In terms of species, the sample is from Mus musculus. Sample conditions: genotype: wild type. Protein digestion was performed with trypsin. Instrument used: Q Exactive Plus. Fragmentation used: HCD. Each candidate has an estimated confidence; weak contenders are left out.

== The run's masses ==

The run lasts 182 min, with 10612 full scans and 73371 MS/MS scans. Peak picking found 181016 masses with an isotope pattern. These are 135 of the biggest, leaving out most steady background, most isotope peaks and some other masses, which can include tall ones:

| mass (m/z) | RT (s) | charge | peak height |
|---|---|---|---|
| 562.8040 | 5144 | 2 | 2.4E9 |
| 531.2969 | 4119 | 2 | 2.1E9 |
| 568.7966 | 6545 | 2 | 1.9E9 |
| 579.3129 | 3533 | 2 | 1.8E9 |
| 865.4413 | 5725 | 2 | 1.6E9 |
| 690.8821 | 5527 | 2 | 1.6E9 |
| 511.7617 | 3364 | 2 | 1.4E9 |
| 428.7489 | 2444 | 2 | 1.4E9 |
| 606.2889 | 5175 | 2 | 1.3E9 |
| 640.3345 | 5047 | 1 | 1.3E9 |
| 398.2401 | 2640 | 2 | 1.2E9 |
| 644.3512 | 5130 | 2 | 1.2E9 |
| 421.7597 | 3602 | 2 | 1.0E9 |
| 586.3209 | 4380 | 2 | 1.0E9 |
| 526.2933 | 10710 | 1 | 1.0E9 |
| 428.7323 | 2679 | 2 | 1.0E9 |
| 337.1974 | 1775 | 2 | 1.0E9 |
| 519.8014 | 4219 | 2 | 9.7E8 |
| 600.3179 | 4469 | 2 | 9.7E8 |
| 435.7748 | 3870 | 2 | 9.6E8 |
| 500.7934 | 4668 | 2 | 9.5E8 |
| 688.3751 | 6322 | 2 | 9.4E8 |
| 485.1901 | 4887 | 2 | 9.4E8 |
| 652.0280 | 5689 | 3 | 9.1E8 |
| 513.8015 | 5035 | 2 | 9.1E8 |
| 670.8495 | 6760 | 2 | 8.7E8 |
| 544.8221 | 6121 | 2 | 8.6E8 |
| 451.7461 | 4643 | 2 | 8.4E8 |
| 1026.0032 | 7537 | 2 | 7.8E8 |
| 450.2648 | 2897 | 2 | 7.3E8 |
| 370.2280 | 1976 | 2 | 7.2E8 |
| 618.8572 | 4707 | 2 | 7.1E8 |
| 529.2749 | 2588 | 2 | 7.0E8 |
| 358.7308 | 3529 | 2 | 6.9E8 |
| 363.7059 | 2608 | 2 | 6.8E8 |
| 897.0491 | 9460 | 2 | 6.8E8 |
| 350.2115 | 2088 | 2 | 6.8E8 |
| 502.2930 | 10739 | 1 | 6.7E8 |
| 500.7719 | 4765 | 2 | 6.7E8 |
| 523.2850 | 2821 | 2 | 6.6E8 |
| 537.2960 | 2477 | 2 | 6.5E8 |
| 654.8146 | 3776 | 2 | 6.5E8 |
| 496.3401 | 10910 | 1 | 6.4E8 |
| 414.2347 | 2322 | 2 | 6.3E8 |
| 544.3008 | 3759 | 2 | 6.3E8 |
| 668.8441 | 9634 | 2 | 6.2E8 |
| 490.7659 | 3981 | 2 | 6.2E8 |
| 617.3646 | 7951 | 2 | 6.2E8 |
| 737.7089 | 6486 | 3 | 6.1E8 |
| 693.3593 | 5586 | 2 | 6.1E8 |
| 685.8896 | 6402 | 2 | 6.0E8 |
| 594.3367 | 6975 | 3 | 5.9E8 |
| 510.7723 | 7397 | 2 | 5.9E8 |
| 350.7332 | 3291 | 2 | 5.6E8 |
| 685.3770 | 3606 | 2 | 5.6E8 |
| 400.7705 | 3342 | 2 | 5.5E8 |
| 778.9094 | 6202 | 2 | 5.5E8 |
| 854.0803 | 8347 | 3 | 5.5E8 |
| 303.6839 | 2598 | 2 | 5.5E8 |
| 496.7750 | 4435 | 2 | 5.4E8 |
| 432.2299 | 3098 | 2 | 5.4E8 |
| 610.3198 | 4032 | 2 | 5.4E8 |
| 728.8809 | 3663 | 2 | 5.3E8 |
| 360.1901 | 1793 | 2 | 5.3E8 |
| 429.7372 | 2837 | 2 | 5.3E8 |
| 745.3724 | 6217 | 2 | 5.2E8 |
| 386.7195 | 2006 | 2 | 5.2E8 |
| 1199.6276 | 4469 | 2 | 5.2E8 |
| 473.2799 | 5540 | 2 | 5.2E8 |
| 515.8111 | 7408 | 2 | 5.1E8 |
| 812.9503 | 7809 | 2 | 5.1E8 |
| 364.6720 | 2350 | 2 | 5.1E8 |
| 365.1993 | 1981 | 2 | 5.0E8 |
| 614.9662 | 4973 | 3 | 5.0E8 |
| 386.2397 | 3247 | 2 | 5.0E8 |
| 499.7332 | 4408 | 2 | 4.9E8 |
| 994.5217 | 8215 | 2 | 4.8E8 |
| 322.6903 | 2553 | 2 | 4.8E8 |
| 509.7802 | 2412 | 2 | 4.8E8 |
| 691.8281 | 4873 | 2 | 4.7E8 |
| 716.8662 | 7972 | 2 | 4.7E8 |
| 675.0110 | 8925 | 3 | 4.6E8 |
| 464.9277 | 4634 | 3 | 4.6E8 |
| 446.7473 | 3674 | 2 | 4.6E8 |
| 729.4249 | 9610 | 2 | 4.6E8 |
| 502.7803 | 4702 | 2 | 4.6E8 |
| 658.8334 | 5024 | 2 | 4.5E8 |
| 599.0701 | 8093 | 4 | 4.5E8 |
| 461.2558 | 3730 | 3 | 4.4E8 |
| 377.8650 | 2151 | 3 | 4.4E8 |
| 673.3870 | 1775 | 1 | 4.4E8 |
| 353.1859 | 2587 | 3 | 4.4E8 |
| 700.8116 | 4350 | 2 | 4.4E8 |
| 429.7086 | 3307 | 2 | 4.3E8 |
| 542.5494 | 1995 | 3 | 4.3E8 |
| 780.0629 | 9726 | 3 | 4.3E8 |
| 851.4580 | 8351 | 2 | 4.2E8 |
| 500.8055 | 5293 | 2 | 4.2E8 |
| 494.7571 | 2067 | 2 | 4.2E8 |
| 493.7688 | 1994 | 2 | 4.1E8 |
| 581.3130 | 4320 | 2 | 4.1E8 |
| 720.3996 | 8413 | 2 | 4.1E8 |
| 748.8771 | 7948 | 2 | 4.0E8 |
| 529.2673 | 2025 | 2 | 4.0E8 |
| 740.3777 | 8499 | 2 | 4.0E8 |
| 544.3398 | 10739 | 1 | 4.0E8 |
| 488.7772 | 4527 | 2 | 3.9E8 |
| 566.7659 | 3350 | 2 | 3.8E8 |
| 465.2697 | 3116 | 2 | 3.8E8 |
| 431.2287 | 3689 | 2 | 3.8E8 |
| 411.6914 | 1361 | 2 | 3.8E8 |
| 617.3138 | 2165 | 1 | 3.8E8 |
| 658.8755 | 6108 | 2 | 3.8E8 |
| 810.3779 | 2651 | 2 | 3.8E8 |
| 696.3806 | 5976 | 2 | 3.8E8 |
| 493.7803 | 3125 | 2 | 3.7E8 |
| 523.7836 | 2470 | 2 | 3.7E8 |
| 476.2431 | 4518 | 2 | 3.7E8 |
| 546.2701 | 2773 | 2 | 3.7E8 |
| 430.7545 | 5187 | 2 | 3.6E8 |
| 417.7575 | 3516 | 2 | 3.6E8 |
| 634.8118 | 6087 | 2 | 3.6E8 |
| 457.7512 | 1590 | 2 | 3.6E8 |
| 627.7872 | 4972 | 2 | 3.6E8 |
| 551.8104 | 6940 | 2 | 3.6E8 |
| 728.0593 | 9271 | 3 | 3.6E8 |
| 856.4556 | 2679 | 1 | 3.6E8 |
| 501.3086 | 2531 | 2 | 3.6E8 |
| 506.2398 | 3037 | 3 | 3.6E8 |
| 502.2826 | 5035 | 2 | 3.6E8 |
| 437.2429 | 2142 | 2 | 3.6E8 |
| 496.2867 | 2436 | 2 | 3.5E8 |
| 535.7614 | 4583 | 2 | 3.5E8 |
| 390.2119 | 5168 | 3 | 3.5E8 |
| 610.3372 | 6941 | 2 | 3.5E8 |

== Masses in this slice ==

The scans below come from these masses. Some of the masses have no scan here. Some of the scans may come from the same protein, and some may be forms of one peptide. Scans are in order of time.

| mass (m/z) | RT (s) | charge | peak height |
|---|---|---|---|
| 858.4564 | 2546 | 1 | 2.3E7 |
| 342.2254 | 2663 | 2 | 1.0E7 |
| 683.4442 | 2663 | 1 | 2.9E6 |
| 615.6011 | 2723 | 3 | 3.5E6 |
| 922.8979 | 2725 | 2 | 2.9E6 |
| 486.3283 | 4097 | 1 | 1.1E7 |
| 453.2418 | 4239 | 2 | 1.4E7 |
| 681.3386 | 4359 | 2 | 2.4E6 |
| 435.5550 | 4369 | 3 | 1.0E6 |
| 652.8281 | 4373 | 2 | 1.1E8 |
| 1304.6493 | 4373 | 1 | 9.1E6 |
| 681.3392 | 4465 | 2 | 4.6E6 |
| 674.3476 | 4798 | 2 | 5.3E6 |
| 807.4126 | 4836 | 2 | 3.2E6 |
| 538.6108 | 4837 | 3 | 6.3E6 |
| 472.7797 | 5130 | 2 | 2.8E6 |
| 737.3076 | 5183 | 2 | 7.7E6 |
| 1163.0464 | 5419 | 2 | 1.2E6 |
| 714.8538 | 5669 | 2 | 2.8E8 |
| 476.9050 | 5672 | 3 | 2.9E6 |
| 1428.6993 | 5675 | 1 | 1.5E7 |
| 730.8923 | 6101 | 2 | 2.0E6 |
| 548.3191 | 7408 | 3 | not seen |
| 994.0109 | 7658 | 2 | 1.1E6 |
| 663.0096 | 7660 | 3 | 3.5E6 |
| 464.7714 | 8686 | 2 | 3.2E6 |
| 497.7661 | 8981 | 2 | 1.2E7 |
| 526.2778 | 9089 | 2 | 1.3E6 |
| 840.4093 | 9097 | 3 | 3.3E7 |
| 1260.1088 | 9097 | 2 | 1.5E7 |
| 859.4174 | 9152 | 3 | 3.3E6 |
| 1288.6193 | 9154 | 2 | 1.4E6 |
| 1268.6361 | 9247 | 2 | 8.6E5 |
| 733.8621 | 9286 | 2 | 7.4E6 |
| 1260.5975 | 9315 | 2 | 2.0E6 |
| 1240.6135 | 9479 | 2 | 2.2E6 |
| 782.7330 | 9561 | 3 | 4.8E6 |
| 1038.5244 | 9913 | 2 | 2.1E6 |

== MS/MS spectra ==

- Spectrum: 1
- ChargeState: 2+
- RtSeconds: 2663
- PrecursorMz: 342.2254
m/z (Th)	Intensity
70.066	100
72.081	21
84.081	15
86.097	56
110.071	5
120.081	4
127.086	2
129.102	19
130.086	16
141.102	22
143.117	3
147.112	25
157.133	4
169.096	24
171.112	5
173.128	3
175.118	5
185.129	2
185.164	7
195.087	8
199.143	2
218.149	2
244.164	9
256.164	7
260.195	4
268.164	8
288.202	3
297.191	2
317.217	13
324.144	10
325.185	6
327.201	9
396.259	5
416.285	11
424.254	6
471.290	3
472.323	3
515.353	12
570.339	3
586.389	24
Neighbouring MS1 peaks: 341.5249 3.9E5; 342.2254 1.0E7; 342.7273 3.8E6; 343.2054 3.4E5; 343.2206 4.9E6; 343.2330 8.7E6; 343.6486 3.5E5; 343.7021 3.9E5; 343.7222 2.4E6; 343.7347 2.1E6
Candidate peptides: {"PAVVGIK": "99%"}
Protein: Voltage-dependent calcium channel subunit alpha-2/delta-1 (Cacna2d1, O08532)
Fragment annotation:
| m/z | ion |
|---|---|
| 70.066 | imm P |
| 72.081 | imm V |
| 84.081 | imm K-NH3 |
| 86.097 | imm L/I |
| 129.102 | y1-H2O |
| 130.086 | y1-NH3 |
| 141.102 | a2 |
| 143.117 | internal-AV-CO |
| 147.112 | y1 |
| 169.096 | b2 |
| 171.112 | internal-AV |
| 199.143 | internal-VV |
| 256.164 | internal-VVG |
| 260.195 | y2 |
| 268.164 | b3 |
| 317.217 | y3 |
| 327.201 | internal-AVVG |
| 396.259 | a5 |
| 416.285 | y4 |
| 424.254 | b5 |
| 515.353 | y5 |
| 586.389 | y6 |

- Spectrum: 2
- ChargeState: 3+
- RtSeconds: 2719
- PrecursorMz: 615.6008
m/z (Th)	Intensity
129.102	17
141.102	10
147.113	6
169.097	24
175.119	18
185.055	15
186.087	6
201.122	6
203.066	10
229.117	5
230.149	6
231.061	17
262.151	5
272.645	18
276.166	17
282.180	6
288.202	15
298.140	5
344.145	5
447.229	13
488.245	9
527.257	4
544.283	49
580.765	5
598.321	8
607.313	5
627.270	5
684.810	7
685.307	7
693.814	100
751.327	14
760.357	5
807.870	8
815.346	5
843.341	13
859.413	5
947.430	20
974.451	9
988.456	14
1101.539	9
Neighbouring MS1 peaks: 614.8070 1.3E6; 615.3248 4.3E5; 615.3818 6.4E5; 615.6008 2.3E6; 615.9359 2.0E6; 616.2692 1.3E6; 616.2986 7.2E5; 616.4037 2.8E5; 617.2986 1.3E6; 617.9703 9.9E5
Candidate peptides: {"DDLDPERN(+0.98)ESEPGSQR": "95%"}
Protein: Voltage-dependent calcium channel subunit alpha-2/delta-1 (Cacna2d1, O08532)
Fragment annotation:
| m/z | ion |
|---|---|
| 175.119 | y1 |
| 201.122 | internal-DL-CO |
| 203.066 | a2 |
| 229.117 | internal-DL |
| 231.061 | b2 |
| 272.645 | y5++ |
| 344.145 | b3 |
| 447.229 | y4 |
| 527.257 | y5-NH3 |
| 544.283 | y5 |
| 580.765 | y10++ |
| 627.270 | internal-PERN(+0.98)E |
| 684.810 | y12-H2O++ |
| 685.307 | y12-NH3++ |
| 693.814 | y12++ |
| 751.327 | y13++ |
| 760.357 | y7 |
| 807.870 | y14++ |

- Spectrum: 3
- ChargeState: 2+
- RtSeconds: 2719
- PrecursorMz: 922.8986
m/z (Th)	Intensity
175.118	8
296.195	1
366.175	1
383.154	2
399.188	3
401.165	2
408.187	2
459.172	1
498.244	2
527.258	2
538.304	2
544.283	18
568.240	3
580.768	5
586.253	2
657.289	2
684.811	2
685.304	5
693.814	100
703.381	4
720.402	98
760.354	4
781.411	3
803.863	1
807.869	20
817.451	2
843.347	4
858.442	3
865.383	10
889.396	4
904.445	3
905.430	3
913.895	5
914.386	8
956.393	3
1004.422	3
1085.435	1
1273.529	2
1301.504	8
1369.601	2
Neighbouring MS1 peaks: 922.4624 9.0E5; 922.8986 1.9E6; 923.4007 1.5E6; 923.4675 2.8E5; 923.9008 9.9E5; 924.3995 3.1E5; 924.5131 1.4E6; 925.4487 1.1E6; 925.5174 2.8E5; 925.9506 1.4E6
The same neutral mass as scan 2, in a different charge state and at about the same time. Recurring here: that scan's y1, y5, y7, y10++, y12++ and y14++.
Candidate peptides: {"DDLDPERN(+0.98)ESEPGSQR": "99%"}
Protein: Voltage-dependent calcium channel subunit alpha-2/delta-1 (Cacna2d1, O08532)
Fragment annotation:
| m/z | ion |
|---|---|
| 175.118 | y1 |
| 459.172 | b4 |
| 527.258 | y5-NH3 |
| 544.283 | y5 |
| 580.768 | y10++ |
| 684.811 | y12-H2O++ |
| 685.304 | y12-NH3++ |
| 693.814 | y12++ |
| 760.354 | y7 |
| 807.869 | y14++ |
| 865.383 | y15++ |
| 889.396 | y8 |
| 913.895 | prec-H2O++ |
| 914.386 | prec-NH3++ |
| 956.393 | b8 |
| 1004.422 | y9 |
| 1085.435 | b9 |
| 1301.504 | b11 |
| 1369.601 | y12-NH3 |

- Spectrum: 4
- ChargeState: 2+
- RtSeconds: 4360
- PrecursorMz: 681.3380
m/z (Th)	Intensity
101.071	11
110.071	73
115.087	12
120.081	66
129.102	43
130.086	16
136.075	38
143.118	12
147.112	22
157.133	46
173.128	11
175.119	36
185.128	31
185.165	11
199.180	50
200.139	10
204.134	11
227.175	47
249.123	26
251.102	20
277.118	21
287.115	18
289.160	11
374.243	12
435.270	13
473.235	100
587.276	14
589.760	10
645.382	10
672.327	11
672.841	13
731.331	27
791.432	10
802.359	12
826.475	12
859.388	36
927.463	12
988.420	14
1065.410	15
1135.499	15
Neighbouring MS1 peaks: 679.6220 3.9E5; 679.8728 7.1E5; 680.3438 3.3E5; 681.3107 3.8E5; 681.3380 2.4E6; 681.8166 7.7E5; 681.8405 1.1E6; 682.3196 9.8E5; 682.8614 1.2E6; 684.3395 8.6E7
Candidate peptides: {"LLFEGAGSNPGD(+57.02)K": "70%", "another sequence or form": "30%"}
Protein: V-type proton ATPase subunit d 1 (Atp6v0d1, P51863), if the peptide is right
Fragment annotation:
| m/z | ion |
|---|---|
| 120.081 | imm F |
| 129.102 | y1-H2O |
| 130.086 | y1-NH3 |
| 147.112 | y1 |
| 199.180 | a2 |
| 227.175 | b2 |
| 249.123 | internal-FE-CO |
| 277.118 | internal-FE |
| 374.243 | b3 |
| 473.235 | y4 |
| 587.276 | y5 |
| 672.327 | prec-H2O++ |
| 731.331 | y7 |
| 802.359 | y8 |
| 859.388 | y9 |
| 1135.499 | y11 |

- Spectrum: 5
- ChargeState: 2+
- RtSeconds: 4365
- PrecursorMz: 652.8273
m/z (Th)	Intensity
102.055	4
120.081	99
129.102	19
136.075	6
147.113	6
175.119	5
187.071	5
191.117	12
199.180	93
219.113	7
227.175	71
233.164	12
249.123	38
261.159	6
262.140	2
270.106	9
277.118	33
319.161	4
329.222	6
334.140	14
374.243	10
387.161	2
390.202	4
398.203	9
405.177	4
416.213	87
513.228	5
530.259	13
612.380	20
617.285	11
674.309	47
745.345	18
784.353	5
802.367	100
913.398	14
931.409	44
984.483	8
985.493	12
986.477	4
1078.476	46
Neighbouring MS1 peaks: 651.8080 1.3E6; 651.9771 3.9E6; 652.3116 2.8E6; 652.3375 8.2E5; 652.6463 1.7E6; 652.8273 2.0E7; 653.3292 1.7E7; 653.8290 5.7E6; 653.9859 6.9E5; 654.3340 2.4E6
Candidate peptides: {"LLFEGAGSNPGDK": "99%"}
Protein: V-type proton ATPase subunit d 1 (Atp6v0d1, P51863)
Fragment annotation:
| m/z | ion |
|---|---|
| 102.055 | imm E |
| 120.081 | imm F |
| 129.102 | y1-H2O |
| 147.113 | y1 |
| 187.071 | internal-EG |
| 199.180 | a2 |
| 227.175 | b2 |
| 233.164 | internal-LF-CO |
| 249.123 | internal-FE-CO |
| 261.159 | internal-LF |
| 262.140 | y2 |
| 270.106 | internal-PGD |
| 277.118 | internal-FE |
| 319.161 | y3 |
| 334.140 | internal-FEG |
| 374.243 | b3 |
| 390.202 | internal-LFE |
| 398.203 | y4-H2O |
| 405.177 | internal-FEGA |
| 416.213 | y4 |
| 513.228 | y5-NH3 |
| 530.259 | y5 |
| 617.285 | y6 |
| 674.309 | y7 |
| 745.345 | y8 |
| 784.353 | y9-H2O |
| 802.367 | y9 |
| 913.398 | y10-H2O |
| 931.409 | y10 |
| 1078.476 | y11 |

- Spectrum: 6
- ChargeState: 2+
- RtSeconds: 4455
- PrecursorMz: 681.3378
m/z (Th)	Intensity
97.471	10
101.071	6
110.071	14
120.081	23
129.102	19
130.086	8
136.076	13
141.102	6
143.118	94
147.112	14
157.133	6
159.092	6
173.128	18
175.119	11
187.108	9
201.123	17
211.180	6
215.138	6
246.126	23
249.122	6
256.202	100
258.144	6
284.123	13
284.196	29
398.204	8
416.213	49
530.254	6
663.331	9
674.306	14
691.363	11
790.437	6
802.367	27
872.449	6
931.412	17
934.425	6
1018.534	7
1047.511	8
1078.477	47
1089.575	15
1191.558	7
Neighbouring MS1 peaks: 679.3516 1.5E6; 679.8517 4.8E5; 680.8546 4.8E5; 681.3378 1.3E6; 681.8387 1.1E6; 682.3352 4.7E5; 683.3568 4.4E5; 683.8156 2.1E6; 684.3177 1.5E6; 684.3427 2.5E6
Compared with scan 5, this peptide measures about 57.02 Da heavier. Shared peaks include that scan's y1, y4, y5, y7, y9, y10 and y11. Moved by the same mass: that scan's b2 to 284.196.
Candidate peptides: {"(+57.02)-LLFEGAGSNPGDK": "80%", "another sequence or form": "20%"}
Protein: V-type proton ATPase subunit d 1 (Atp6v0d1, P51863), if the peptide is right
Fragment annotation:
| m/z | ion |
|---|---|
| 120.081 | imm F |
| 129.102 | y1-H2O |
| 130.086 | y1-NH3 |
| 143.118 | a1 |
| 147.112 | y1 |
| 256.202 | a2 |
| 284.196 | b2 |
| 398.204 | y4-H2O |
| 416.213 | y4 |
| 530.254 | y5 |
| 674.306 | y7 |
| 802.367 | y9 |
| 931.412 | y10 |
| 1078.477 | y11 |
| 1191.558 | y12 |

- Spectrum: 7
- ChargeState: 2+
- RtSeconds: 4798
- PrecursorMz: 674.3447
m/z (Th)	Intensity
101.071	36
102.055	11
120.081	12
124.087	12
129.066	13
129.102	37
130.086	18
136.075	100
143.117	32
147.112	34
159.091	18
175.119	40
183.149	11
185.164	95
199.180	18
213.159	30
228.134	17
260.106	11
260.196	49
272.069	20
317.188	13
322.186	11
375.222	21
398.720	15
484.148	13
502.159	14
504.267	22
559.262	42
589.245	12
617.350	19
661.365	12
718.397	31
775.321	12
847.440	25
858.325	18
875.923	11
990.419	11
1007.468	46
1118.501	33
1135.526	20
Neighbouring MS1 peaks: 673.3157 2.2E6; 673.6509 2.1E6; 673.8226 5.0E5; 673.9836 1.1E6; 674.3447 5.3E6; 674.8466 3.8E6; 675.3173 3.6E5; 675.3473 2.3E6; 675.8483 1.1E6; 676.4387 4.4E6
Candidate peptides: {"LVQC(+57.02)ETLEDLK": "99%"}
Protein: V-type proton ATPase subunit d 1 (Atp6v0d1, P51863) (or a close relative)
Fragment annotation:
| m/z | ion |
|---|---|
| 101.071 | imm Q |
| 102.055 | imm E |
| 129.102 | y1-H2O |
| 130.086 | y1-NH3 |
| 147.112 | y1 |
| 185.164 | a2 |
| 213.159 | b2 |
| 228.134 | internal-VQ |
| 260.196 | y2 |
| 375.222 | y3 |
| 504.267 | y4 |
| 559.262 | y9-H2O++ |
| 617.350 | y5 |
| 718.397 | y6 |
| 847.440 | y7 |
| 1007.468 | y8 |
| 1118.501 | y9-NH3 |
| 1135.526 | y9 |

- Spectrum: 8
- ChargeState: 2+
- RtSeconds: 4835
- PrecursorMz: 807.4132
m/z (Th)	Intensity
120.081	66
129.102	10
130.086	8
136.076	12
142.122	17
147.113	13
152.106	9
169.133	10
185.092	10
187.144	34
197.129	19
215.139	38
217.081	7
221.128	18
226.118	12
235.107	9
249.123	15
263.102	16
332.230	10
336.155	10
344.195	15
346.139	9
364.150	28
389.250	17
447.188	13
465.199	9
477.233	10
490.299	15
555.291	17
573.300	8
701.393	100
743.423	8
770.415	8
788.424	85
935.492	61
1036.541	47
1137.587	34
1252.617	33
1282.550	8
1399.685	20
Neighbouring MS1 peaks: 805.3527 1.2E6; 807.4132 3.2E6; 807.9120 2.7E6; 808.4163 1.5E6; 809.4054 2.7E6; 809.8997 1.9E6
Candidate peptides: {"LTFDTTFSPNTGK(+57.02)K": "90%"}
Protein: Non-selective voltage-gated ion channel VDAC2 (Vdac2, Q60930)
Fragment annotation:
| m/z | ion |
|---|---|
| 120.081 | imm F |
| 129.102 | y1-H2O |
| 130.086 | y1-NH3 |
| 147.113 | y1 |
| 185.092 | internal-SP |
| 187.144 | a2 |
| 197.129 | b2-H2O |
| 215.139 | b2 |
| 217.081 | internal-DT |
| 221.128 | internal-TF-CO |
| 235.107 | internal-FS |
| 249.123 | internal-TF |
| 263.102 | internal-FD |
| 332.230 | y2 |
| 336.155 | internal-TFS |
| 344.195 | b3-H2O |
| 346.139 | internal-TFD-H2O |
| 364.150 | internal-TFD |
| 389.250 | y3 |
| 465.199 | internal-TFDT |
| 477.233 | b4 |
| 490.299 | y4 |
| 555.291 | internal-PNTGK(+57.02) |
| 701.393 | y6 |
| 770.415 | y7-H2O |
| 788.424 | y7 |
| 935.492 | y8 |
| 1036.541 | y9 |
| 1137.587 | y10 |
| 1252.617 | y11 |
| 1399.685 | y12 |

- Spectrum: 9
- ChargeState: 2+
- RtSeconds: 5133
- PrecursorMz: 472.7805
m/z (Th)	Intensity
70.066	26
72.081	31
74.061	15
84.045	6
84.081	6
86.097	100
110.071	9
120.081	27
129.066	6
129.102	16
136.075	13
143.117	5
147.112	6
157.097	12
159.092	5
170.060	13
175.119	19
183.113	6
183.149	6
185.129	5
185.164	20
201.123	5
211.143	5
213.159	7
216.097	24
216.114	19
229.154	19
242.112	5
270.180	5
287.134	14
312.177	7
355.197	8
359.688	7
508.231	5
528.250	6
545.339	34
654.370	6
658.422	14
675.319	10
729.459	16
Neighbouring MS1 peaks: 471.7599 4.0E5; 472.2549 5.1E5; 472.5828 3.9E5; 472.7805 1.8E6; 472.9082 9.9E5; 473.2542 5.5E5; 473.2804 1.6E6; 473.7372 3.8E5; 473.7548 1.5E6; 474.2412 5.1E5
Candidate peptides: {"TNALGSILR": "99%"}
Protein: Asparaginyl-tRNA synthetase (Nars2, Q8BGV0)
Fragment annotation:
| m/z | ion |
|---|---|
| 74.061 | a1 |
| 86.097 | imm L/I |
| 175.119 | y1 |
| 183.113 | internal-SI-H2O |
| 185.129 | internal-AL |
| 201.123 | internal-SI |
| 216.097 | b2 |
| 287.134 | b3 |
| 545.339 | y5 |
| 658.422 | y6 |
| 729.459 | y7 |

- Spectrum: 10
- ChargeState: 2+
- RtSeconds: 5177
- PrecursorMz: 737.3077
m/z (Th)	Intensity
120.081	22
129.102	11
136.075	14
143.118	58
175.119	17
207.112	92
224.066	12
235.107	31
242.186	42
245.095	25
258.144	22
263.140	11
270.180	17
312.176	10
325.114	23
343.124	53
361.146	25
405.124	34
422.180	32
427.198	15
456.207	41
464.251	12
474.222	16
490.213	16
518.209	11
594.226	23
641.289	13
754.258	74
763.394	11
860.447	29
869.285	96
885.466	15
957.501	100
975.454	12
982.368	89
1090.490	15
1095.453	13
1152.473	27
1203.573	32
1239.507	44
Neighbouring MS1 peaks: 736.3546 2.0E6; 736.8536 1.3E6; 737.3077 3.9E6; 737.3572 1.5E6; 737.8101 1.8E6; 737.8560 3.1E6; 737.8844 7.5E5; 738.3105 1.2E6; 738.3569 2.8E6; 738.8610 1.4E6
Candidate peptides: {"SFSGLLDC(+57.02)GN(+0.98)C(+57.02)SR": "98%"}
Protein: Voltage-dependent calcium channel subunit alpha-2/delta-1 (Cacna2d1, O08532)
Fragment annotation:
| m/z | ion |
|---|---|
| 120.081 | imm F |
| 175.119 | y1 |
| 207.112 | a2 |
| 235.107 | b2 |
| 258.144 | internal-SGL |
| 361.146 | b4-H2O |
| 422.180 | y3 |
| 594.226 | y5 |
| 754.258 | y6 |
| 869.285 | y7 |
| 982.368 | y8 |
| 1095.453 | y9 |
| 1152.473 | y10 |
| 1239.507 | y11 |

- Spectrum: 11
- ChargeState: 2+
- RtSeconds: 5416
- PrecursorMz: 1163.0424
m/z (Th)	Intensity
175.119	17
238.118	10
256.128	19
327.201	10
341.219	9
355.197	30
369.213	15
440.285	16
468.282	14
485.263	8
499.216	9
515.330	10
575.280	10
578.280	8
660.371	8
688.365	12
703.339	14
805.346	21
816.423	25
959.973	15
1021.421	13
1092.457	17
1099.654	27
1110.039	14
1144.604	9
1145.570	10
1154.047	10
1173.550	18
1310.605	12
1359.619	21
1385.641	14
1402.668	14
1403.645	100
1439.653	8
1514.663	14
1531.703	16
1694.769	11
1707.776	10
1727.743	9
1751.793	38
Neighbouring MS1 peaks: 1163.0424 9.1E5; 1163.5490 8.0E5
Candidate peptides: {"EIELLC(+57.02)QEHGQENDDLVQR": "90%"}
Protein: Microtubule-associated protein RP/EB family member 2 (Mapre2, Q8R001)
Fragment annotation:
| m/z | ion |
|---|---|
| 175.119 | y1 |
| 485.263 | b4 |
| 515.330 | y4 |
| 1154.047 | prec-H2O++ |
| 1173.550 | y10 |
| 1310.605 | y11 |
| 1439.653 | y12 |
| 1727.743 | y14 |

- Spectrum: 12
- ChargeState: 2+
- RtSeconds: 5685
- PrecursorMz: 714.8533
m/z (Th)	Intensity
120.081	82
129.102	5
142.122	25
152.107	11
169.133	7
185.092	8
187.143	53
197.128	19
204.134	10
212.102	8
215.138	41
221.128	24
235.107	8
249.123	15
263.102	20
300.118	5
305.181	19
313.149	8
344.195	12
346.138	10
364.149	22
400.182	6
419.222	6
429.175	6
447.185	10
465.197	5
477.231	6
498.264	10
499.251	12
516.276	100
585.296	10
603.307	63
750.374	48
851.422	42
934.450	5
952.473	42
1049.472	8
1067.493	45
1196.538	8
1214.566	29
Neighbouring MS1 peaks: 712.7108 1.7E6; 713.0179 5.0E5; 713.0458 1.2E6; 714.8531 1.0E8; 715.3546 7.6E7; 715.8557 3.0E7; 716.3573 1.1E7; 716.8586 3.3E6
Relative to scan 8, this peptide measures about 185.12 Da lighter. Shared peaks include that scan's b2 and b4. Shifted by that mass: that scan's y3 to 204.134 (y2 here), y4 to 305.181 (y3 here), y6 to 516.276 (y5 here), y7 to 603.307 (y6 here), y8 to 750.374 (y7 here).
Candidate peptides: {"LTFDTTFSPNTGK": "99%"}
Protein: Non-selective voltage-gated ion channel VDAC2 (Vdac2, Q60930)
Fragment annotation:
| m/z | ion |
|---|---|
| 120.081 | imm F |
| 129.102 | y1-H2O |
| 185.092 | internal-SP |
| 187.143 | a2 |
| 197.128 | b2-H2O |
| 204.134 | y2 |
| 212.102 | internal-PN |
| 215.138 | b2 |
| 221.128 | internal-TF-CO |
| 235.107 | internal-FS |
| 249.123 | internal-TF |
| 263.102 | internal-FD |
| 305.181 | y3 |
| 313.149 | internal-PNT |
| 344.195 | b3-H2O |
| 346.138 | internal-TFD-H2O |
| 364.149 | internal-TFD |
| 400.182 | internal-SPNT |
| 419.222 | y4 |
| 465.197 | internal-TFDT |
| 477.231 | b4 |
| 498.264 | y5-H2O |
| 499.251 | y5-NH3 |
| 516.276 | y5 |
| 585.296 | y6-H2O |
| 603.307 | y6 |
| 750.374 | y7 |
| 851.422 | y8 |
| 952.473 | y9 |
| 1067.493 | y10 |
| 1214.566 | y11 |

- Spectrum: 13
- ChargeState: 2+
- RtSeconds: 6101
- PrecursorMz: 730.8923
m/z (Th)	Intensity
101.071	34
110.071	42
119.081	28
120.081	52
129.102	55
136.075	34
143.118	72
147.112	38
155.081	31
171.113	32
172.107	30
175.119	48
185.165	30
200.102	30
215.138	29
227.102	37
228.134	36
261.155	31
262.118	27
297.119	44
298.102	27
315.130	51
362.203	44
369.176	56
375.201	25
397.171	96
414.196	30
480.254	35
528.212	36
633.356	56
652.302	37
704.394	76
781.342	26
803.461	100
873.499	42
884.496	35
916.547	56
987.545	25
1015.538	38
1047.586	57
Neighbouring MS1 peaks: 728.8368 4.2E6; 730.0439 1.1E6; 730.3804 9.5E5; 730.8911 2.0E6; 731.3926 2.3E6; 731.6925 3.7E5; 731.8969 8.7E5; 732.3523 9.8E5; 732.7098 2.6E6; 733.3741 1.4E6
Candidate peptides: {"QADVMIVAGTLTNK": "99%"}
Protein: NADH dehydrogenase [ubiquinone] iron-sulfur protein 7, mitochondrial (Ndufs7, Q9DC70)
Fragment annotation:
| m/z | ion |
|---|---|
| 101.071 | a1 |
| 129.102 | y1-H2O |
| 143.118 | internal-VA-CO |
| 147.112 | y1 |
| 171.113 | internal-VA |
| 172.107 | a2 |
| 200.102 | b2 |
| 215.138 | internal-TL |
| 228.134 | internal-VAG |
| 261.155 | y2 |
| 297.119 | b3-H2O |
| 298.102 | b3-NH3 |
| 315.130 | b3 |
| 362.203 | y3 |
| 397.171 | b4-NH3 |
| 414.196 | b4 |
| 528.212 | b5-NH3 |
| 633.356 | y6 |
| 704.394 | y7 |
| 803.461 | y8 |
| 916.547 | y9 |
| 1047.586 | y10 |

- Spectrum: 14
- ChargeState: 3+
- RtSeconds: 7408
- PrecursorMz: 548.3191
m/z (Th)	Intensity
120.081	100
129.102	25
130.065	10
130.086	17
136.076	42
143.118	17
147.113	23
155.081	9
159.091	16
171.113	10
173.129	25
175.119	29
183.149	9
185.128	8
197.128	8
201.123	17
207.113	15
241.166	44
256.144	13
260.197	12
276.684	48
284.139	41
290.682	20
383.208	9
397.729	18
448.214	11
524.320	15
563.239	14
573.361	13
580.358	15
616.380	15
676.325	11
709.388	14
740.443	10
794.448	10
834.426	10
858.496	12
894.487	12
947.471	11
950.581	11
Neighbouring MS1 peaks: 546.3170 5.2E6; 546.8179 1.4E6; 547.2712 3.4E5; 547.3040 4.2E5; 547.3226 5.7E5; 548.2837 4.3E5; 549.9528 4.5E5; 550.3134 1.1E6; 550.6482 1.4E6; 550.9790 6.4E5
Candidate peptides: {"AGQAIPGPPLGPILGQR at M+1": "65%", "another sequence or form": "35%"}
Protein: Large ribosomal subunit protein uL11m (Mrpl11, Q9CQF0), if the peptide is right
Fragment annotation:
| m/z | ion |
|---|---|
| 175.119 | y1 |
| 524.320 | y10++ |
| 740.443 | y7 |
| 950.581 | y9 |

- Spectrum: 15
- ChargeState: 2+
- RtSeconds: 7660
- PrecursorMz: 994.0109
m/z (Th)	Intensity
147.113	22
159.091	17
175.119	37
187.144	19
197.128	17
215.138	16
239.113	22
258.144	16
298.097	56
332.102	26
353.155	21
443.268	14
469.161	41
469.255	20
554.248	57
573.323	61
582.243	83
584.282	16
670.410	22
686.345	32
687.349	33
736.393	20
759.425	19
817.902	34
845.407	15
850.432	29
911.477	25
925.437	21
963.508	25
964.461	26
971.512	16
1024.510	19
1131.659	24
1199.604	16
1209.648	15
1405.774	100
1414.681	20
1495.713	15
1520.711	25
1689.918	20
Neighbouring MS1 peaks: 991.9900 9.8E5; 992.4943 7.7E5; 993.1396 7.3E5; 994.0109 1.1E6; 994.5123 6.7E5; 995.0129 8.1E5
Candidate peptides: {"HC(+57.02)GNIPVFVINYPSELK": "99%"}
Protein: Asparaginyl-tRNA synthetase (Nars2, Q8BGV0)
Fragment annotation:
| m/z | ion |
|---|---|
| 147.113 | y1 |
| 197.128 | internal-PV |
| 298.097 | b2 |
| 332.102 | internal-C(+57.02)GN |
| 443.268 | internal-PVFV |
| 469.161 | b4 |
| 554.248 | a5 |
| 573.323 | y5 |
| 582.243 | b5 |
| 736.393 | y6 |
| 850.432 | y7 |
| 925.437 | b8 |
| 963.508 | y8 |
| 1024.510 | b9 |
| 1209.648 | y10 |
| 1405.774 | y12 |
| 1414.681 | b12 |
| 1689.918 | y15 |

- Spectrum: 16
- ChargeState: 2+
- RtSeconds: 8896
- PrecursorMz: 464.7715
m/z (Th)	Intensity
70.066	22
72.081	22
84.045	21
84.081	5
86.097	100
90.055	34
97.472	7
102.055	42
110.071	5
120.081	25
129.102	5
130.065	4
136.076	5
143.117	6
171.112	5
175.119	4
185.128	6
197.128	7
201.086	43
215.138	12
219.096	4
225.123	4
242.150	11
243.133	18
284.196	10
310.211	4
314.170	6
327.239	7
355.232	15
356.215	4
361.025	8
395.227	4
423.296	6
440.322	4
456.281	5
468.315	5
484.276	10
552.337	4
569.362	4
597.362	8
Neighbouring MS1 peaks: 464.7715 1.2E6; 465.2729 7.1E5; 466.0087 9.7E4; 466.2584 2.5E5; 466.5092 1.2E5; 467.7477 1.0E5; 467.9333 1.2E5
Candidate peptides: {"LGLALELEA": "99%"}
Protein: Non-selective voltage-gated ion channel VDAC2 (Vdac2, Q60930)
Fragment annotation:
| m/z | ion |
|---|---|
| 84.045 | imm E-H2O |
| 86.097 | imm L/I |
| 90.055 | y1 |
| 102.055 | imm E |
| 143.117 | a2 |
| 171.112 | b2 |
| 185.128 | internal-LA |
| 201.086 | y2-H2O |
| 215.138 | internal-LE-CO |
| 219.096 | y2 |
| 225.123 | internal-LE-H2O |
| 242.150 | internal-GLA |
| 243.133 | internal-LE |
| 284.196 | b3 |
| 314.170 | y3-H2O |
| 327.239 | a4 |
| 355.232 | b4 |
| 356.215 | internal-LEL |
| 440.322 | a5 |
| 468.315 | b5 |
| 569.362 | a6 |
| 597.362 | b6 |

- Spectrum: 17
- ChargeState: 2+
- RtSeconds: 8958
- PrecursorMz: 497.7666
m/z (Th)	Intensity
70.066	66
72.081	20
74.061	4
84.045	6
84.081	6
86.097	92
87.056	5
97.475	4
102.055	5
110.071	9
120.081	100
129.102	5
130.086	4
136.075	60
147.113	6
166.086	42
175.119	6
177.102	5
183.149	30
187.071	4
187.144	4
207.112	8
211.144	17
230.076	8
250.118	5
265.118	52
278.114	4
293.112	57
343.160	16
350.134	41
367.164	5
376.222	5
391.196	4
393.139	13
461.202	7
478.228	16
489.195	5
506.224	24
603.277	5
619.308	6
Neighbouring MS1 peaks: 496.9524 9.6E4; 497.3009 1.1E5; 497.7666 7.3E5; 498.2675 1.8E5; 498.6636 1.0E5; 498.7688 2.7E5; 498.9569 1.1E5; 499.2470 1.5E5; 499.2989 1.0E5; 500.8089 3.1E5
Candidate peptides: {"IDNYIPIF": "98%"}
Protein: V-type proton ATPase subunit d 1 (Atp6v0d1, P51863)
Fragment annotation:
| m/z | ion |
|---|---|
| 70.066 | imm P |
| 86.097 | imm L/I |
| 87.056 | imm N |
| 120.081 | imm F |
| 136.075 | imm Y |
| 166.086 | y1 |
| 183.149 | internal-IP-CO |
| 211.144 | internal-IP |
| 230.076 | internal-DN |
| 250.118 | internal-NY-CO |
| 278.114 | internal-NY |
| 343.160 | b3 |
| 376.222 | y3 |
| 391.196 | internal-NYI |
| 393.139 | internal-DNY |
| 478.228 | a4 |
| 489.195 | b4-NH3 |
| 506.224 | b4 |
| 619.308 | b5 |

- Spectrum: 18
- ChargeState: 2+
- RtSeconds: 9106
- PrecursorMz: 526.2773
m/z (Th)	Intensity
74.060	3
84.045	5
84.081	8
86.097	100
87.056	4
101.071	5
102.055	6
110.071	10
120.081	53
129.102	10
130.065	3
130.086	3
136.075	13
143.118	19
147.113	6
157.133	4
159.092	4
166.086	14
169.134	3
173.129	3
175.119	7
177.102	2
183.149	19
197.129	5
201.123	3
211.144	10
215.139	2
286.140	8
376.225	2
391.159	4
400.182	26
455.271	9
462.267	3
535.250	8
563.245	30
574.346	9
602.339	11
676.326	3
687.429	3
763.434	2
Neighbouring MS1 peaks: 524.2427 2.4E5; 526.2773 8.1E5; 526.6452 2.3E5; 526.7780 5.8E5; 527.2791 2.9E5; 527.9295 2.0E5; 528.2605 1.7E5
Compared with scan 17, the neutral mass is about 57.02 Da heavier. Shared peaks include that scan's y1 and y3. Moved by the same mass: that scan's b3 to 400.182, b4 to 563.245, b5 to 676.326.
Candidate peptides: {"(+57.02)-IDNYIPIF": "50%", "another sequence or form": "50%"}
Protein: V-type proton ATPase subunit d 1 (Atp6v0d1, P51863), if the peptide is right
Fragment annotation:
| m/z | ion |
|---|---|
| 86.097 | imm L/I |
| 87.056 | imm N |
| 120.081 | imm F |
| 136.075 | imm Y |
| 143.118 | a1 |
| 166.086 | y1 |
| 183.149 | internal-IP-CO |
| 211.144 | internal-IP |
| 286.140 | b2 |
| 376.225 | y3 |
| 400.182 | b3 |
| 535.250 | a4 |
| 563.245 | b4 |
| 676.326 | b5 |

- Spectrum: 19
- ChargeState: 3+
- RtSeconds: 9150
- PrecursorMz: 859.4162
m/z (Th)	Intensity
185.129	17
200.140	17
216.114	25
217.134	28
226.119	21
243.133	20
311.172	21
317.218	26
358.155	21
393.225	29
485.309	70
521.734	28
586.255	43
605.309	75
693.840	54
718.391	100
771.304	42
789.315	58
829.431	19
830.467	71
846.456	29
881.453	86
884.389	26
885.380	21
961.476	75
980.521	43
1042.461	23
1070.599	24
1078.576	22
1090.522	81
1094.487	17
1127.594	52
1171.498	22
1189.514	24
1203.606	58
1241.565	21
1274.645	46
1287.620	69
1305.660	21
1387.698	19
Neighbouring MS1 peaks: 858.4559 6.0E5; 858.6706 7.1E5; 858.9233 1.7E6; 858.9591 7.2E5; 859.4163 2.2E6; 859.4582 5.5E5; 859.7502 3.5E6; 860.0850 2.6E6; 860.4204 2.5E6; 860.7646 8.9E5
Candidate peptides: {"(+57.02)-WNTDNTLGTEIAIEDQIC(+57.02)QGLK": "70%", "another sequence or form": "30%"}
Protein: Non-selective voltage-gated ion channel VDAC2 (Vdac2, Q60930), if the peptide is right
Fragment annotation:
| m/z | ion |
|---|---|
| 185.129 | internal-IA |
| 216.114 | a1 |
| 243.133 | internal-EI |
| 317.218 | y3 |
| 358.155 | b2 |
| 605.309 | y5 |
| 718.391 | y6 |
| 771.304 | b6-H2O |
| 789.315 | b6 |
| 829.431 | y7-NH3 |
| 846.456 | y7 |
| 884.389 | b7-H2O |
| 885.380 | b7-NH3 |
| 961.476 | y8 |
| 1042.461 | b9-H2O |
| 1090.522 | y9 |
| 1171.498 | b10-H2O |
| 1189.514 | b10 |
| 1203.606 | y10 |
| 1274.645 | y11 |

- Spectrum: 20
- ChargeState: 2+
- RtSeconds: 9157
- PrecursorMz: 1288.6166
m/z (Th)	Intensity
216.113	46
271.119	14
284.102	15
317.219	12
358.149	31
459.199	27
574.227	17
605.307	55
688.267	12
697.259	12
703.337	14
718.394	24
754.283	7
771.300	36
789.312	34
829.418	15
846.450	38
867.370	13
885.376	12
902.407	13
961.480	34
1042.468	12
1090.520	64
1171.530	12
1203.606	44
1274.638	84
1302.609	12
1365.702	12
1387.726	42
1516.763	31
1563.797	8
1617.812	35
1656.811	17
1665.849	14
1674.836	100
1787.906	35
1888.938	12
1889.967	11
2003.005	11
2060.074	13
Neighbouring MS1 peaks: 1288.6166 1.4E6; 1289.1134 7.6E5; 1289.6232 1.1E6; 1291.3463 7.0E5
Candidate peptides: {"(+57.02)-WNTDNTLGTEIAIEDQIC(+57.02)QGLK": "75%", "another sequence or form": "25%"}
Protein: Non-selective voltage-gated ion channel VDAC2 (Vdac2, Q60930), if the peptide is right
Fragment annotation:
| m/z | ion |
|---|---|
| 216.113 | a1 |
| 317.219 | y3 |
| 358.149 | b2 |
| 459.199 | b3 |
| 574.227 | b4 |
| 605.307 | y5 |
| 688.267 | b5 |
| 718.394 | y6 |
| 771.300 | b6-H2O |
| 789.312 | b6 |
| 829.418 | y7-NH3 |
| 846.450 | y7 |
| 885.376 | b7-NH3 |
| 902.407 | b7 |
| 961.480 | y8 |
| 1042.468 | b9-H2O |
| 1090.520 | y9 |
| 1203.606 | y10 |
| 1274.638 | y11 |
| 1302.609 | b11 |
| 1387.726 | y12 |
| 1516.763 | y13 |
| 1617.812 | y14 |
| 1656.811 | y15-H2O |
| 1674.836 | y15 |
| 1787.906 | y16 |
| 1888.938 | y17 |
| 2003.005 | y18 |

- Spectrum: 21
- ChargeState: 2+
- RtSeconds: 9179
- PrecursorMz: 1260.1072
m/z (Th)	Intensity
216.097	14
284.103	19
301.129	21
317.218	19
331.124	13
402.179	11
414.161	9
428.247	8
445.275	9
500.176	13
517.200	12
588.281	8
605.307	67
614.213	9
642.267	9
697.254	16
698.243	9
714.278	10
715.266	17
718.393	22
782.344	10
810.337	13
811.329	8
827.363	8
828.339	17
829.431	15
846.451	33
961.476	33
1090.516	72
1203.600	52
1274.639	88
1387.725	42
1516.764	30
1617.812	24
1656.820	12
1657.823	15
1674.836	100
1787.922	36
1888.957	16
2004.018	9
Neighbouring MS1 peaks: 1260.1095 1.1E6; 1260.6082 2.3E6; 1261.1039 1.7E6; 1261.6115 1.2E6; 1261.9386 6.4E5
Candidate peptides: {"WNTDNTLGTEIAIEDQIC(+57.02)QGLK": "99%"}
Protein: Non-selective voltage-gated ion channel VDAC2 (Vdac2, Q60930)
Fragment annotation:
| m/z | ion |
|---|---|
| 216.097 | internal-NT |
| 284.103 | b2-NH3 |
| 301.129 | b2 |
| 317.218 | y3 |
| 331.124 | internal-NTD |
| 402.179 | b3 |
| 428.247 | y4-NH3 |
| 445.275 | y4 |
| 500.176 | b4-NH3 |
| 517.200 | b4 |
| 588.281 | y5-NH3 |
| 605.307 | y5 |
| 614.213 | b5-NH3 |
| 714.278 | b6-H2O |
| 715.266 | b6-NH3 |
| 718.393 | y6 |
| 827.363 | b7-H2O |
| 829.431 | y7-NH3 |
| 846.451 | y7 |
| 961.476 | y8 |
| 1090.516 | y9 |
| 1203.600 | y10 |
| 1274.639 | y11 |
| 1387.725 | y12 |
| 1516.764 | y13 |
| 1617.812 | y14 |
| 1656.820 | y15-H2O |
| 1657.823 | y15-NH3 |
| 1674.836 | y15 |
| 1787.922 | y16 |
| 1888.957 | y17 |

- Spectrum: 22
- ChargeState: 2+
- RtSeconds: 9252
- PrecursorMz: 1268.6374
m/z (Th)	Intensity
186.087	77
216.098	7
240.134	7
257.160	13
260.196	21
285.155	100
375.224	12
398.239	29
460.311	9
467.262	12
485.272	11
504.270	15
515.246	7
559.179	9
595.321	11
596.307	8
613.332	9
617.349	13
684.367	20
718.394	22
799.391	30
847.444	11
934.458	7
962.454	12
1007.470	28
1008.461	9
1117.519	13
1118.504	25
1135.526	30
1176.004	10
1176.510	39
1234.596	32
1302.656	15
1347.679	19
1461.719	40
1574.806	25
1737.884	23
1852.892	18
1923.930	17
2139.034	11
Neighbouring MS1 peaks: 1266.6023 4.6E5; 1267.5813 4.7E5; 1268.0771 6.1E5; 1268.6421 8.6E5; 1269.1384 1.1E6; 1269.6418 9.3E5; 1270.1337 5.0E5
Relative to scan 7, the neutral mass is about 1188.59 Da heavier. The peaks in common include that scan's y2, y3, y4, y5, y6, y7, y8 and y9.
Candidate peptides: {"(+57.02)-AGVLSQADYLNLVQC(+57.02)ETLEDLK": "75%", "another sequence or form": "25%"}
Protein: V-type proton ATPase subunit d 1 (Atp6v0d1, P51863), if the peptide is right
Fragment annotation:
| m/z | ion |
|---|---|
| 186.087 | b2 |
| 216.098 | internal-SQ |
| 257.160 | a3 |
| 260.196 | y2 |
| 285.155 | b3 |
| 375.224 | y3 |
| 398.239 | b4 |
| 467.262 | b5-H2O |
| 485.272 | b5 |
| 504.270 | y4 |
| 595.321 | b6-H2O |
| 596.307 | b6-NH3 |
| 613.332 | b6 |
| 617.349 | y5 |
| 684.367 | b7 |
| 718.394 | y6 |
| 799.391 | b8 |
| 847.444 | y7 |
| 934.458 | a9 |
| 962.454 | b9 |
| 1007.470 | y8 |
| 1117.519 | y9-H2O |
| 1118.504 | y9-NH3 |
| 1135.526 | y9 |
| 1234.596 | y10 |
| 1302.656 | b12 |
| 1347.679 | y11 |
| 1461.719 | y12 |
| 1574.806 | y13 |
| 1737.884 | y14 |
| 1852.892 | y15 |
| 1923.930 | y16 |
| 2139.034 | y18 |

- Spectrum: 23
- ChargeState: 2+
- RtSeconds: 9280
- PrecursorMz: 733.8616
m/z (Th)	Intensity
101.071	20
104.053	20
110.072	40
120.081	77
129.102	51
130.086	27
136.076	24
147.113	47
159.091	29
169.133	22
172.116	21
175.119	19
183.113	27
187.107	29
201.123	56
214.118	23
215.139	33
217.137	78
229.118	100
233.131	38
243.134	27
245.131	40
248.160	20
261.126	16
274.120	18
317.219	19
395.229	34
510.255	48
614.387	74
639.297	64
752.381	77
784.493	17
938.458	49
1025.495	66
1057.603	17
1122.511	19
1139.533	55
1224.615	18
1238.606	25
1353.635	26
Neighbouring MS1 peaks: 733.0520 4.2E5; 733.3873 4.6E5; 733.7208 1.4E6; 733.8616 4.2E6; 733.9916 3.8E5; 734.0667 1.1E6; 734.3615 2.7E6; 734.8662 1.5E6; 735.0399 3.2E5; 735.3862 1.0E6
Candidate peptides: {"IDVNSWIEN(+0.98)FTK": "99%"}
Protein: Voltage-dependent calcium channel subunit alpha-2/delta-1 (Cacna2d1, O08532)
Fragment annotation:
| m/z | ion |
|---|---|
| 120.081 | imm F |
| 129.102 | y1-H2O |
| 130.086 | y1-NH3 |
| 147.113 | y1 |
| 159.091 | imm W |
| 201.123 | a2 |
| 214.118 | internal-VN |
| 215.139 | internal-IE-CO |
| 229.118 | b2 |
| 243.134 | internal-IE |
| 248.160 | y2 |
| 274.120 | internal-SW |
| 395.229 | y3 |
| 510.255 | y4 |
| 639.297 | y5 |
| 752.381 | y6 |
| 938.458 | y7 |
| 1025.495 | y8 |
| 1122.511 | y9-NH3 |
| 1139.533 | y9 |
| 1238.606 | y10 |
| 1353.635 | y11 |

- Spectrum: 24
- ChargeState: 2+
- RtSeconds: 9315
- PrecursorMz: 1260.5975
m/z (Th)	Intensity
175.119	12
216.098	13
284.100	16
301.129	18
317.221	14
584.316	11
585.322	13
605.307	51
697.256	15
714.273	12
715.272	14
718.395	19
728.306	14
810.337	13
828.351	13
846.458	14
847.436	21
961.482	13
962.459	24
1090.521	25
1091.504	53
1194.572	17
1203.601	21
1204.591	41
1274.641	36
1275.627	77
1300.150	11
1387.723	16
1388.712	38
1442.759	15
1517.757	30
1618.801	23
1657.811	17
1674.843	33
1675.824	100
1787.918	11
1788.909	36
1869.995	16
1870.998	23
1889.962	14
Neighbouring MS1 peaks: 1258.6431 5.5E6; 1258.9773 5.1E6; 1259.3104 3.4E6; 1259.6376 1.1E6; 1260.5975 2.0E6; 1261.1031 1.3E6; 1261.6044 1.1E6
Compared with scan 21, the neutral mass is about 0.98 Da heavier. Recurring here: that scan's b2, y3, y5 and y6. Shifted by that mass: that scan's y7 to 847.436, y8 to 962.459, y9 to 1091.504, y10 to 1204.591, y11 to 1275.627.
Candidate peptides: {"WNTDNTLGTEIAIEDQ(+0.98)IC(+57.02)QGLK": "95%"}
Protein: Non-selective voltage-gated ion channel VDAC2 (Vdac2, Q60930)
Fragment annotation:
| m/z | ion |
|---|---|
| 216.098 | internal-NT |
| 284.100 | b2-NH3 |
| 301.129 | b2 |
| 317.221 | y3 |
| 605.307 | y5 |
| 715.272 | b6-NH3 |
| 718.395 | y6 |
| 828.351 | b7-NH3 |
| 847.436 | y7 |
| 962.459 | y8 |
| 1091.504 | y9 |
| 1204.591 | y10 |
| 1275.627 | y11 |
| 1388.712 | y12 |
| 1517.757 | y13 |
| 1618.801 | y14 |
| 1657.811 | y15-H2O |
| 1675.824 | y15 |
| 1788.909 | y16 |
| 1889.962 | y17 |

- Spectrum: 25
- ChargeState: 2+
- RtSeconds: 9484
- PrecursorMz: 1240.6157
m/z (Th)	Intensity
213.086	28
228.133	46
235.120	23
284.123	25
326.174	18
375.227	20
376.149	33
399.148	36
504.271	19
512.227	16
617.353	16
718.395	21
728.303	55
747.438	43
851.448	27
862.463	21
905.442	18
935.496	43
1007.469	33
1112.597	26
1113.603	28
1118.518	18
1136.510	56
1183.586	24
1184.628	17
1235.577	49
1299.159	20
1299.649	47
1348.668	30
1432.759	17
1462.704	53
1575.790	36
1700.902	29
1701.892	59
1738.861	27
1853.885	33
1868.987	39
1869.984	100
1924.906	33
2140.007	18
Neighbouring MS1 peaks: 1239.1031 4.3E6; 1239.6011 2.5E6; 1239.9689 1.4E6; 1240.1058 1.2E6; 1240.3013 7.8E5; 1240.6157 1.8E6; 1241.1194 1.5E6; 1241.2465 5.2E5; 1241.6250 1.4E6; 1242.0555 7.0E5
Relative to scan 7, the neutral mass is about 1132.54 Da heavier. Shared peaks include scan 7's y3, y4, y5, y6 and y8.
Candidate peptides: {"AGVLSQADYLNLVQ(+0.98)C(+57.02)ETLEDLK": "99%"}
Protein: V-type proton ATPase subunit d 1 (Atp6v0d1, P51863)
Fragment annotation:
| m/z | ion |
|---|---|
| 228.133 | b3 |
| 375.227 | y3 |
| 504.271 | y4 |
| 617.353 | y5 |
| 718.395 | y6 |
| 905.442 | b9 |
| 1007.469 | y8 |
| 1118.518 | y9-H2O |
| 1136.510 | y9 |
| 1235.577 | y10 |
| 1348.668 | y11 |
| 1462.704 | y12 |
| 1575.790 | y13 |
| 1738.861 | y14 |
| 1853.885 | y15 |
| 1924.906 | y16 |
| 2140.007 | y18 |

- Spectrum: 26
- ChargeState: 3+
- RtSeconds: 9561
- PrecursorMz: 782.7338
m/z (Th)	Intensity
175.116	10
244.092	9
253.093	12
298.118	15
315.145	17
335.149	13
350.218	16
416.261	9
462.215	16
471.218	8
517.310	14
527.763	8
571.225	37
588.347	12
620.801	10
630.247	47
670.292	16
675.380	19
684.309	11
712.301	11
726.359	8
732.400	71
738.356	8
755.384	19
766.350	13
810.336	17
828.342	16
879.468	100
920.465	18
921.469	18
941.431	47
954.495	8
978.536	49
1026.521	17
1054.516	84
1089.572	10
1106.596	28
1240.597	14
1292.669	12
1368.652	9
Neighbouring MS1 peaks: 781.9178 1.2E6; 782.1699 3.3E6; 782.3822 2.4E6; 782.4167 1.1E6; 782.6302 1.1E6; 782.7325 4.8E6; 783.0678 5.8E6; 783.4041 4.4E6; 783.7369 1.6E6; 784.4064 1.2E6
Candidate peptides: {"NRDEDPTLLWQVFGSATGLAR": "99%"}
Protein: Voltage-dependent calcium channel subunit alpha-2/delta-1 (Cacna2d1, O08532)
Fragment annotation:
| m/z | ion |
|---|---|
| 175.116 | y1 |
| 315.145 | internal-WQ |
| 416.261 | y4 |
| 462.215 | b8-H2O++ |
| 471.218 | b8++ |
| 517.310 | y5 |
| 527.763 | b9++ |
| 588.347 | y6 |
| 620.801 | b10++ |
| 630.247 | b5 |
| 675.380 | y7 |
| 732.400 | y8 |
| 810.336 | b7-H2O |
| 828.342 | b7 |
| 879.468 | y9 |
| 941.431 | b8 |
| 978.536 | y10 |
| 1026.521 | a9 |
| 1054.516 | b9 |
| 1089.572 | y11-NH3 |
| 1106.596 | y11 |
| 1240.597 | b10 |
| 1292.669 | y12 |
| 1368.652 | b11 |

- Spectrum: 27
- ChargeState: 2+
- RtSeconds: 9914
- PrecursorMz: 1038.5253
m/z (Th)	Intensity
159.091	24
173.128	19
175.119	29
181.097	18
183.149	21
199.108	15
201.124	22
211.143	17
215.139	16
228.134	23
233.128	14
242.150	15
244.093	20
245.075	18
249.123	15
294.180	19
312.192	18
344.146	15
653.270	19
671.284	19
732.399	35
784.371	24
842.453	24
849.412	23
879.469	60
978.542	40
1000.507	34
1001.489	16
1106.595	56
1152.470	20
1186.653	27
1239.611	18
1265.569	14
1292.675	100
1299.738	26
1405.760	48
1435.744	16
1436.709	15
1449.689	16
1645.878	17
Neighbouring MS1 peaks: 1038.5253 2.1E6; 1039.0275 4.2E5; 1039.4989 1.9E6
Relative to scan 26, this peptide measures about 270.14 Da lighter. Recurring here: scan 26's y1, y8, y9, y10, y11 and y12. Shifted by that mass: that scan's b8 to 671.284 (b6 here), b9 to 784.371 (b7 here).
Candidate peptides: {"DEDPTLLWQVFGSATGLAR": "90%"}
Protein: Voltage-dependent calcium channel subunit alpha-2/delta-1 (Cacna2d1, O08532)
Fragment annotation:
| m/z | ion |
|---|---|
| 159.091 | imm W |
| 175.119 | y1 |
| 181.097 | internal-PT-H2O |
| 199.108 | internal-PT |
| 215.139 | internal-TL |
| 228.134 | internal-QV |
| 242.150 | internal-GLA |
| 245.075 | b2 |
| 294.180 | internal-PTL-H2O |
| 312.192 | internal-PTL |
| 671.284 | b6 |
| 732.399 | y8 |
| 784.371 | b7 |
| 879.469 | y9 |
| 978.542 | y10 |
| 1106.595 | y11 |
| 1292.675 | y12 |
| 1405.760 | y13 |

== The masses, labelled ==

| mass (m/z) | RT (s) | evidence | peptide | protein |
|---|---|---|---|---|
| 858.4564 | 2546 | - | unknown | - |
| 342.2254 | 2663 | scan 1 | PAVVGIK | Cacna2d1 |
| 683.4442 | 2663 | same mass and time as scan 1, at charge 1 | PAVVGIK | Cacna2d1 |
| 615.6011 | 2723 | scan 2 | DDLDPERN(+0.98)ESEPGSQR | Cacna2d1 |
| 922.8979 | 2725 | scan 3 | DDLDPERN(+0.98)ESEPGSQR | Cacna2d1 |
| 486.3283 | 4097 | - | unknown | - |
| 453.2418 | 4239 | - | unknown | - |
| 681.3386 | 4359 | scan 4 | LLFEGAGSNPGD(+57.02)K (uncertain) | Atp6v0d1, if the peptide is right |
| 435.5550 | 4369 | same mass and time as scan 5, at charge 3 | LLFEGAGSNPGDK | Atp6v0d1 |
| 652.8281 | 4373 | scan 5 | LLFEGAGSNPGDK | Atp6v0d1 |
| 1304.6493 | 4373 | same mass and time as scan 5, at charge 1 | LLFEGAGSNPGDK | Atp6v0d1 |
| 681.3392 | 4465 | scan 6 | (+57.02)-LLFEGAGSNPGDK (uncertain) | Atp6v0d1, if the peptide is right |
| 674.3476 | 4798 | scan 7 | LVQC(+57.02)ETLEDLK | Atp6v0d1 (or a close relative) |
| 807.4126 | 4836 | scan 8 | LTFDTTFSPNTGK(+57.02)K | Vdac2 |
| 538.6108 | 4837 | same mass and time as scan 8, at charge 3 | LTFDTTFSPNTGK(+57.02)K | Vdac2 |
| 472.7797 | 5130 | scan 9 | TNALGSILR | Nars2 |
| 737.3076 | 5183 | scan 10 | SFSGLLDC(+57.02)GN(+0.98)C(+57.02)SR | Cacna2d1 |
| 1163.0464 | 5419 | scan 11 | EIELLC(+57.02)QEHGQENDDLVQR | Mapre2 |
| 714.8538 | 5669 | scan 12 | LTFDTTFSPNTGK | Vdac2 |
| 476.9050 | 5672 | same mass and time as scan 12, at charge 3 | LTFDTTFSPNTGK | Vdac2 |
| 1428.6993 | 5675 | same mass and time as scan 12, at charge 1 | LTFDTTFSPNTGK | Vdac2 |
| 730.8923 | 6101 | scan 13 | QADVMIVAGTLTNK | Ndufs7 |
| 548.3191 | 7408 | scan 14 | AGQAIPGPPLGPILGQR at M+1 (uncertain) | Mrpl11, if the peptide is right |
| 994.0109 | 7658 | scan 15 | HC(+57.02)GNIPVFVINYPSELK | Nars2 |
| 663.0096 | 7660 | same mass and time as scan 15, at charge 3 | HC(+57.02)GNIPVFVINYPSELK | Nars2 |
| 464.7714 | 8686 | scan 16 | LGLALELEA | Vdac2 |
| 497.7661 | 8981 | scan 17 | IDNYIPIF | Atp6v0d1 |
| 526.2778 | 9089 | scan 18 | (+57.02)-IDNYIPIF (uncertain) | Atp6v0d1, if the peptide is right |
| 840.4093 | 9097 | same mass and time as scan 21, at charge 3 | WNTDNTLGTEIAIEDQIC(+57.02)QGLK | Vdac2 |
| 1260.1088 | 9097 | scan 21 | WNTDNTLGTEIAIEDQIC(+57.02)QGLK | Vdac2 |
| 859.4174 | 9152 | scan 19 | (+57.02)-WNTDNTLGTEIAIEDQIC(+57.02)QGLK (uncertain) | Vdac2, if the peptide is right |
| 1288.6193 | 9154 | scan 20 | (+57.02)-WNTDNTLGTEIAIEDQIC(+57.02)QGLK (uncertain) | Vdac2, if the peptide is right |
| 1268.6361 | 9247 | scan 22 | (+57.02)-AGVLSQADYLNLVQC(+57.02)ETLEDLK (uncertain) | Atp6v0d1, if the peptide is right |
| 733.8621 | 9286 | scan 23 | IDVNSWIEN(+0.98)FTK | Cacna2d1 |
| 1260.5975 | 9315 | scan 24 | WNTDNTLGTEIAIEDQ(+0.98)IC(+57.02)QGLK | Vdac2 |
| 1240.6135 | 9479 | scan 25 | AGVLSQADYLNLVQ(+0.98)C(+57.02)ETLEDLK | Atp6v0d1 |
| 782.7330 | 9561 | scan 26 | NRDEDPTLLWQVFGSATGLAR | Cacna2d1 |
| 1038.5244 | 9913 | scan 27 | DEDPTLLWQVFGSATGLAR | Cacna2d1 |

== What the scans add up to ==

- Scans 1, 2, 3, 10, 23, 26 and 27: 6 peptides of Voltage-dependent calcium channel subunit alpha-2/delta-1 (Cacna2d1, O08532). These scans cover residues 129-144, 196-216, 809-827 and 989-1001 of its 1103 residues.
- Scans 5, 7, 17 and 25: 4 peptides of V-type proton ATPase subunit d 1 (Atp6v0d1, P51863). These scans cover residues 25-46, 276-288 and 344-351 of its 351 residues. 1 of the peptides could also come from a close relative. Scans 4, 6, 18 and 22 may belong here too.
- Scans 8, 12, 16, 21 and 24: 4 peptides of Non-selective voltage-gated ion channel VDAC2 (Vdac2, Q60930). These scans cover residues 87-122 and 287-295 of its 295 residues. Scans 19 and 20 may belong here too.
- Scans 9 and 15: 2 peptides of Asparaginyl-tRNA synthetase (Nars2, Q8BGV0). These scans cover residues 149-157 and 358-374 of its 477 residues.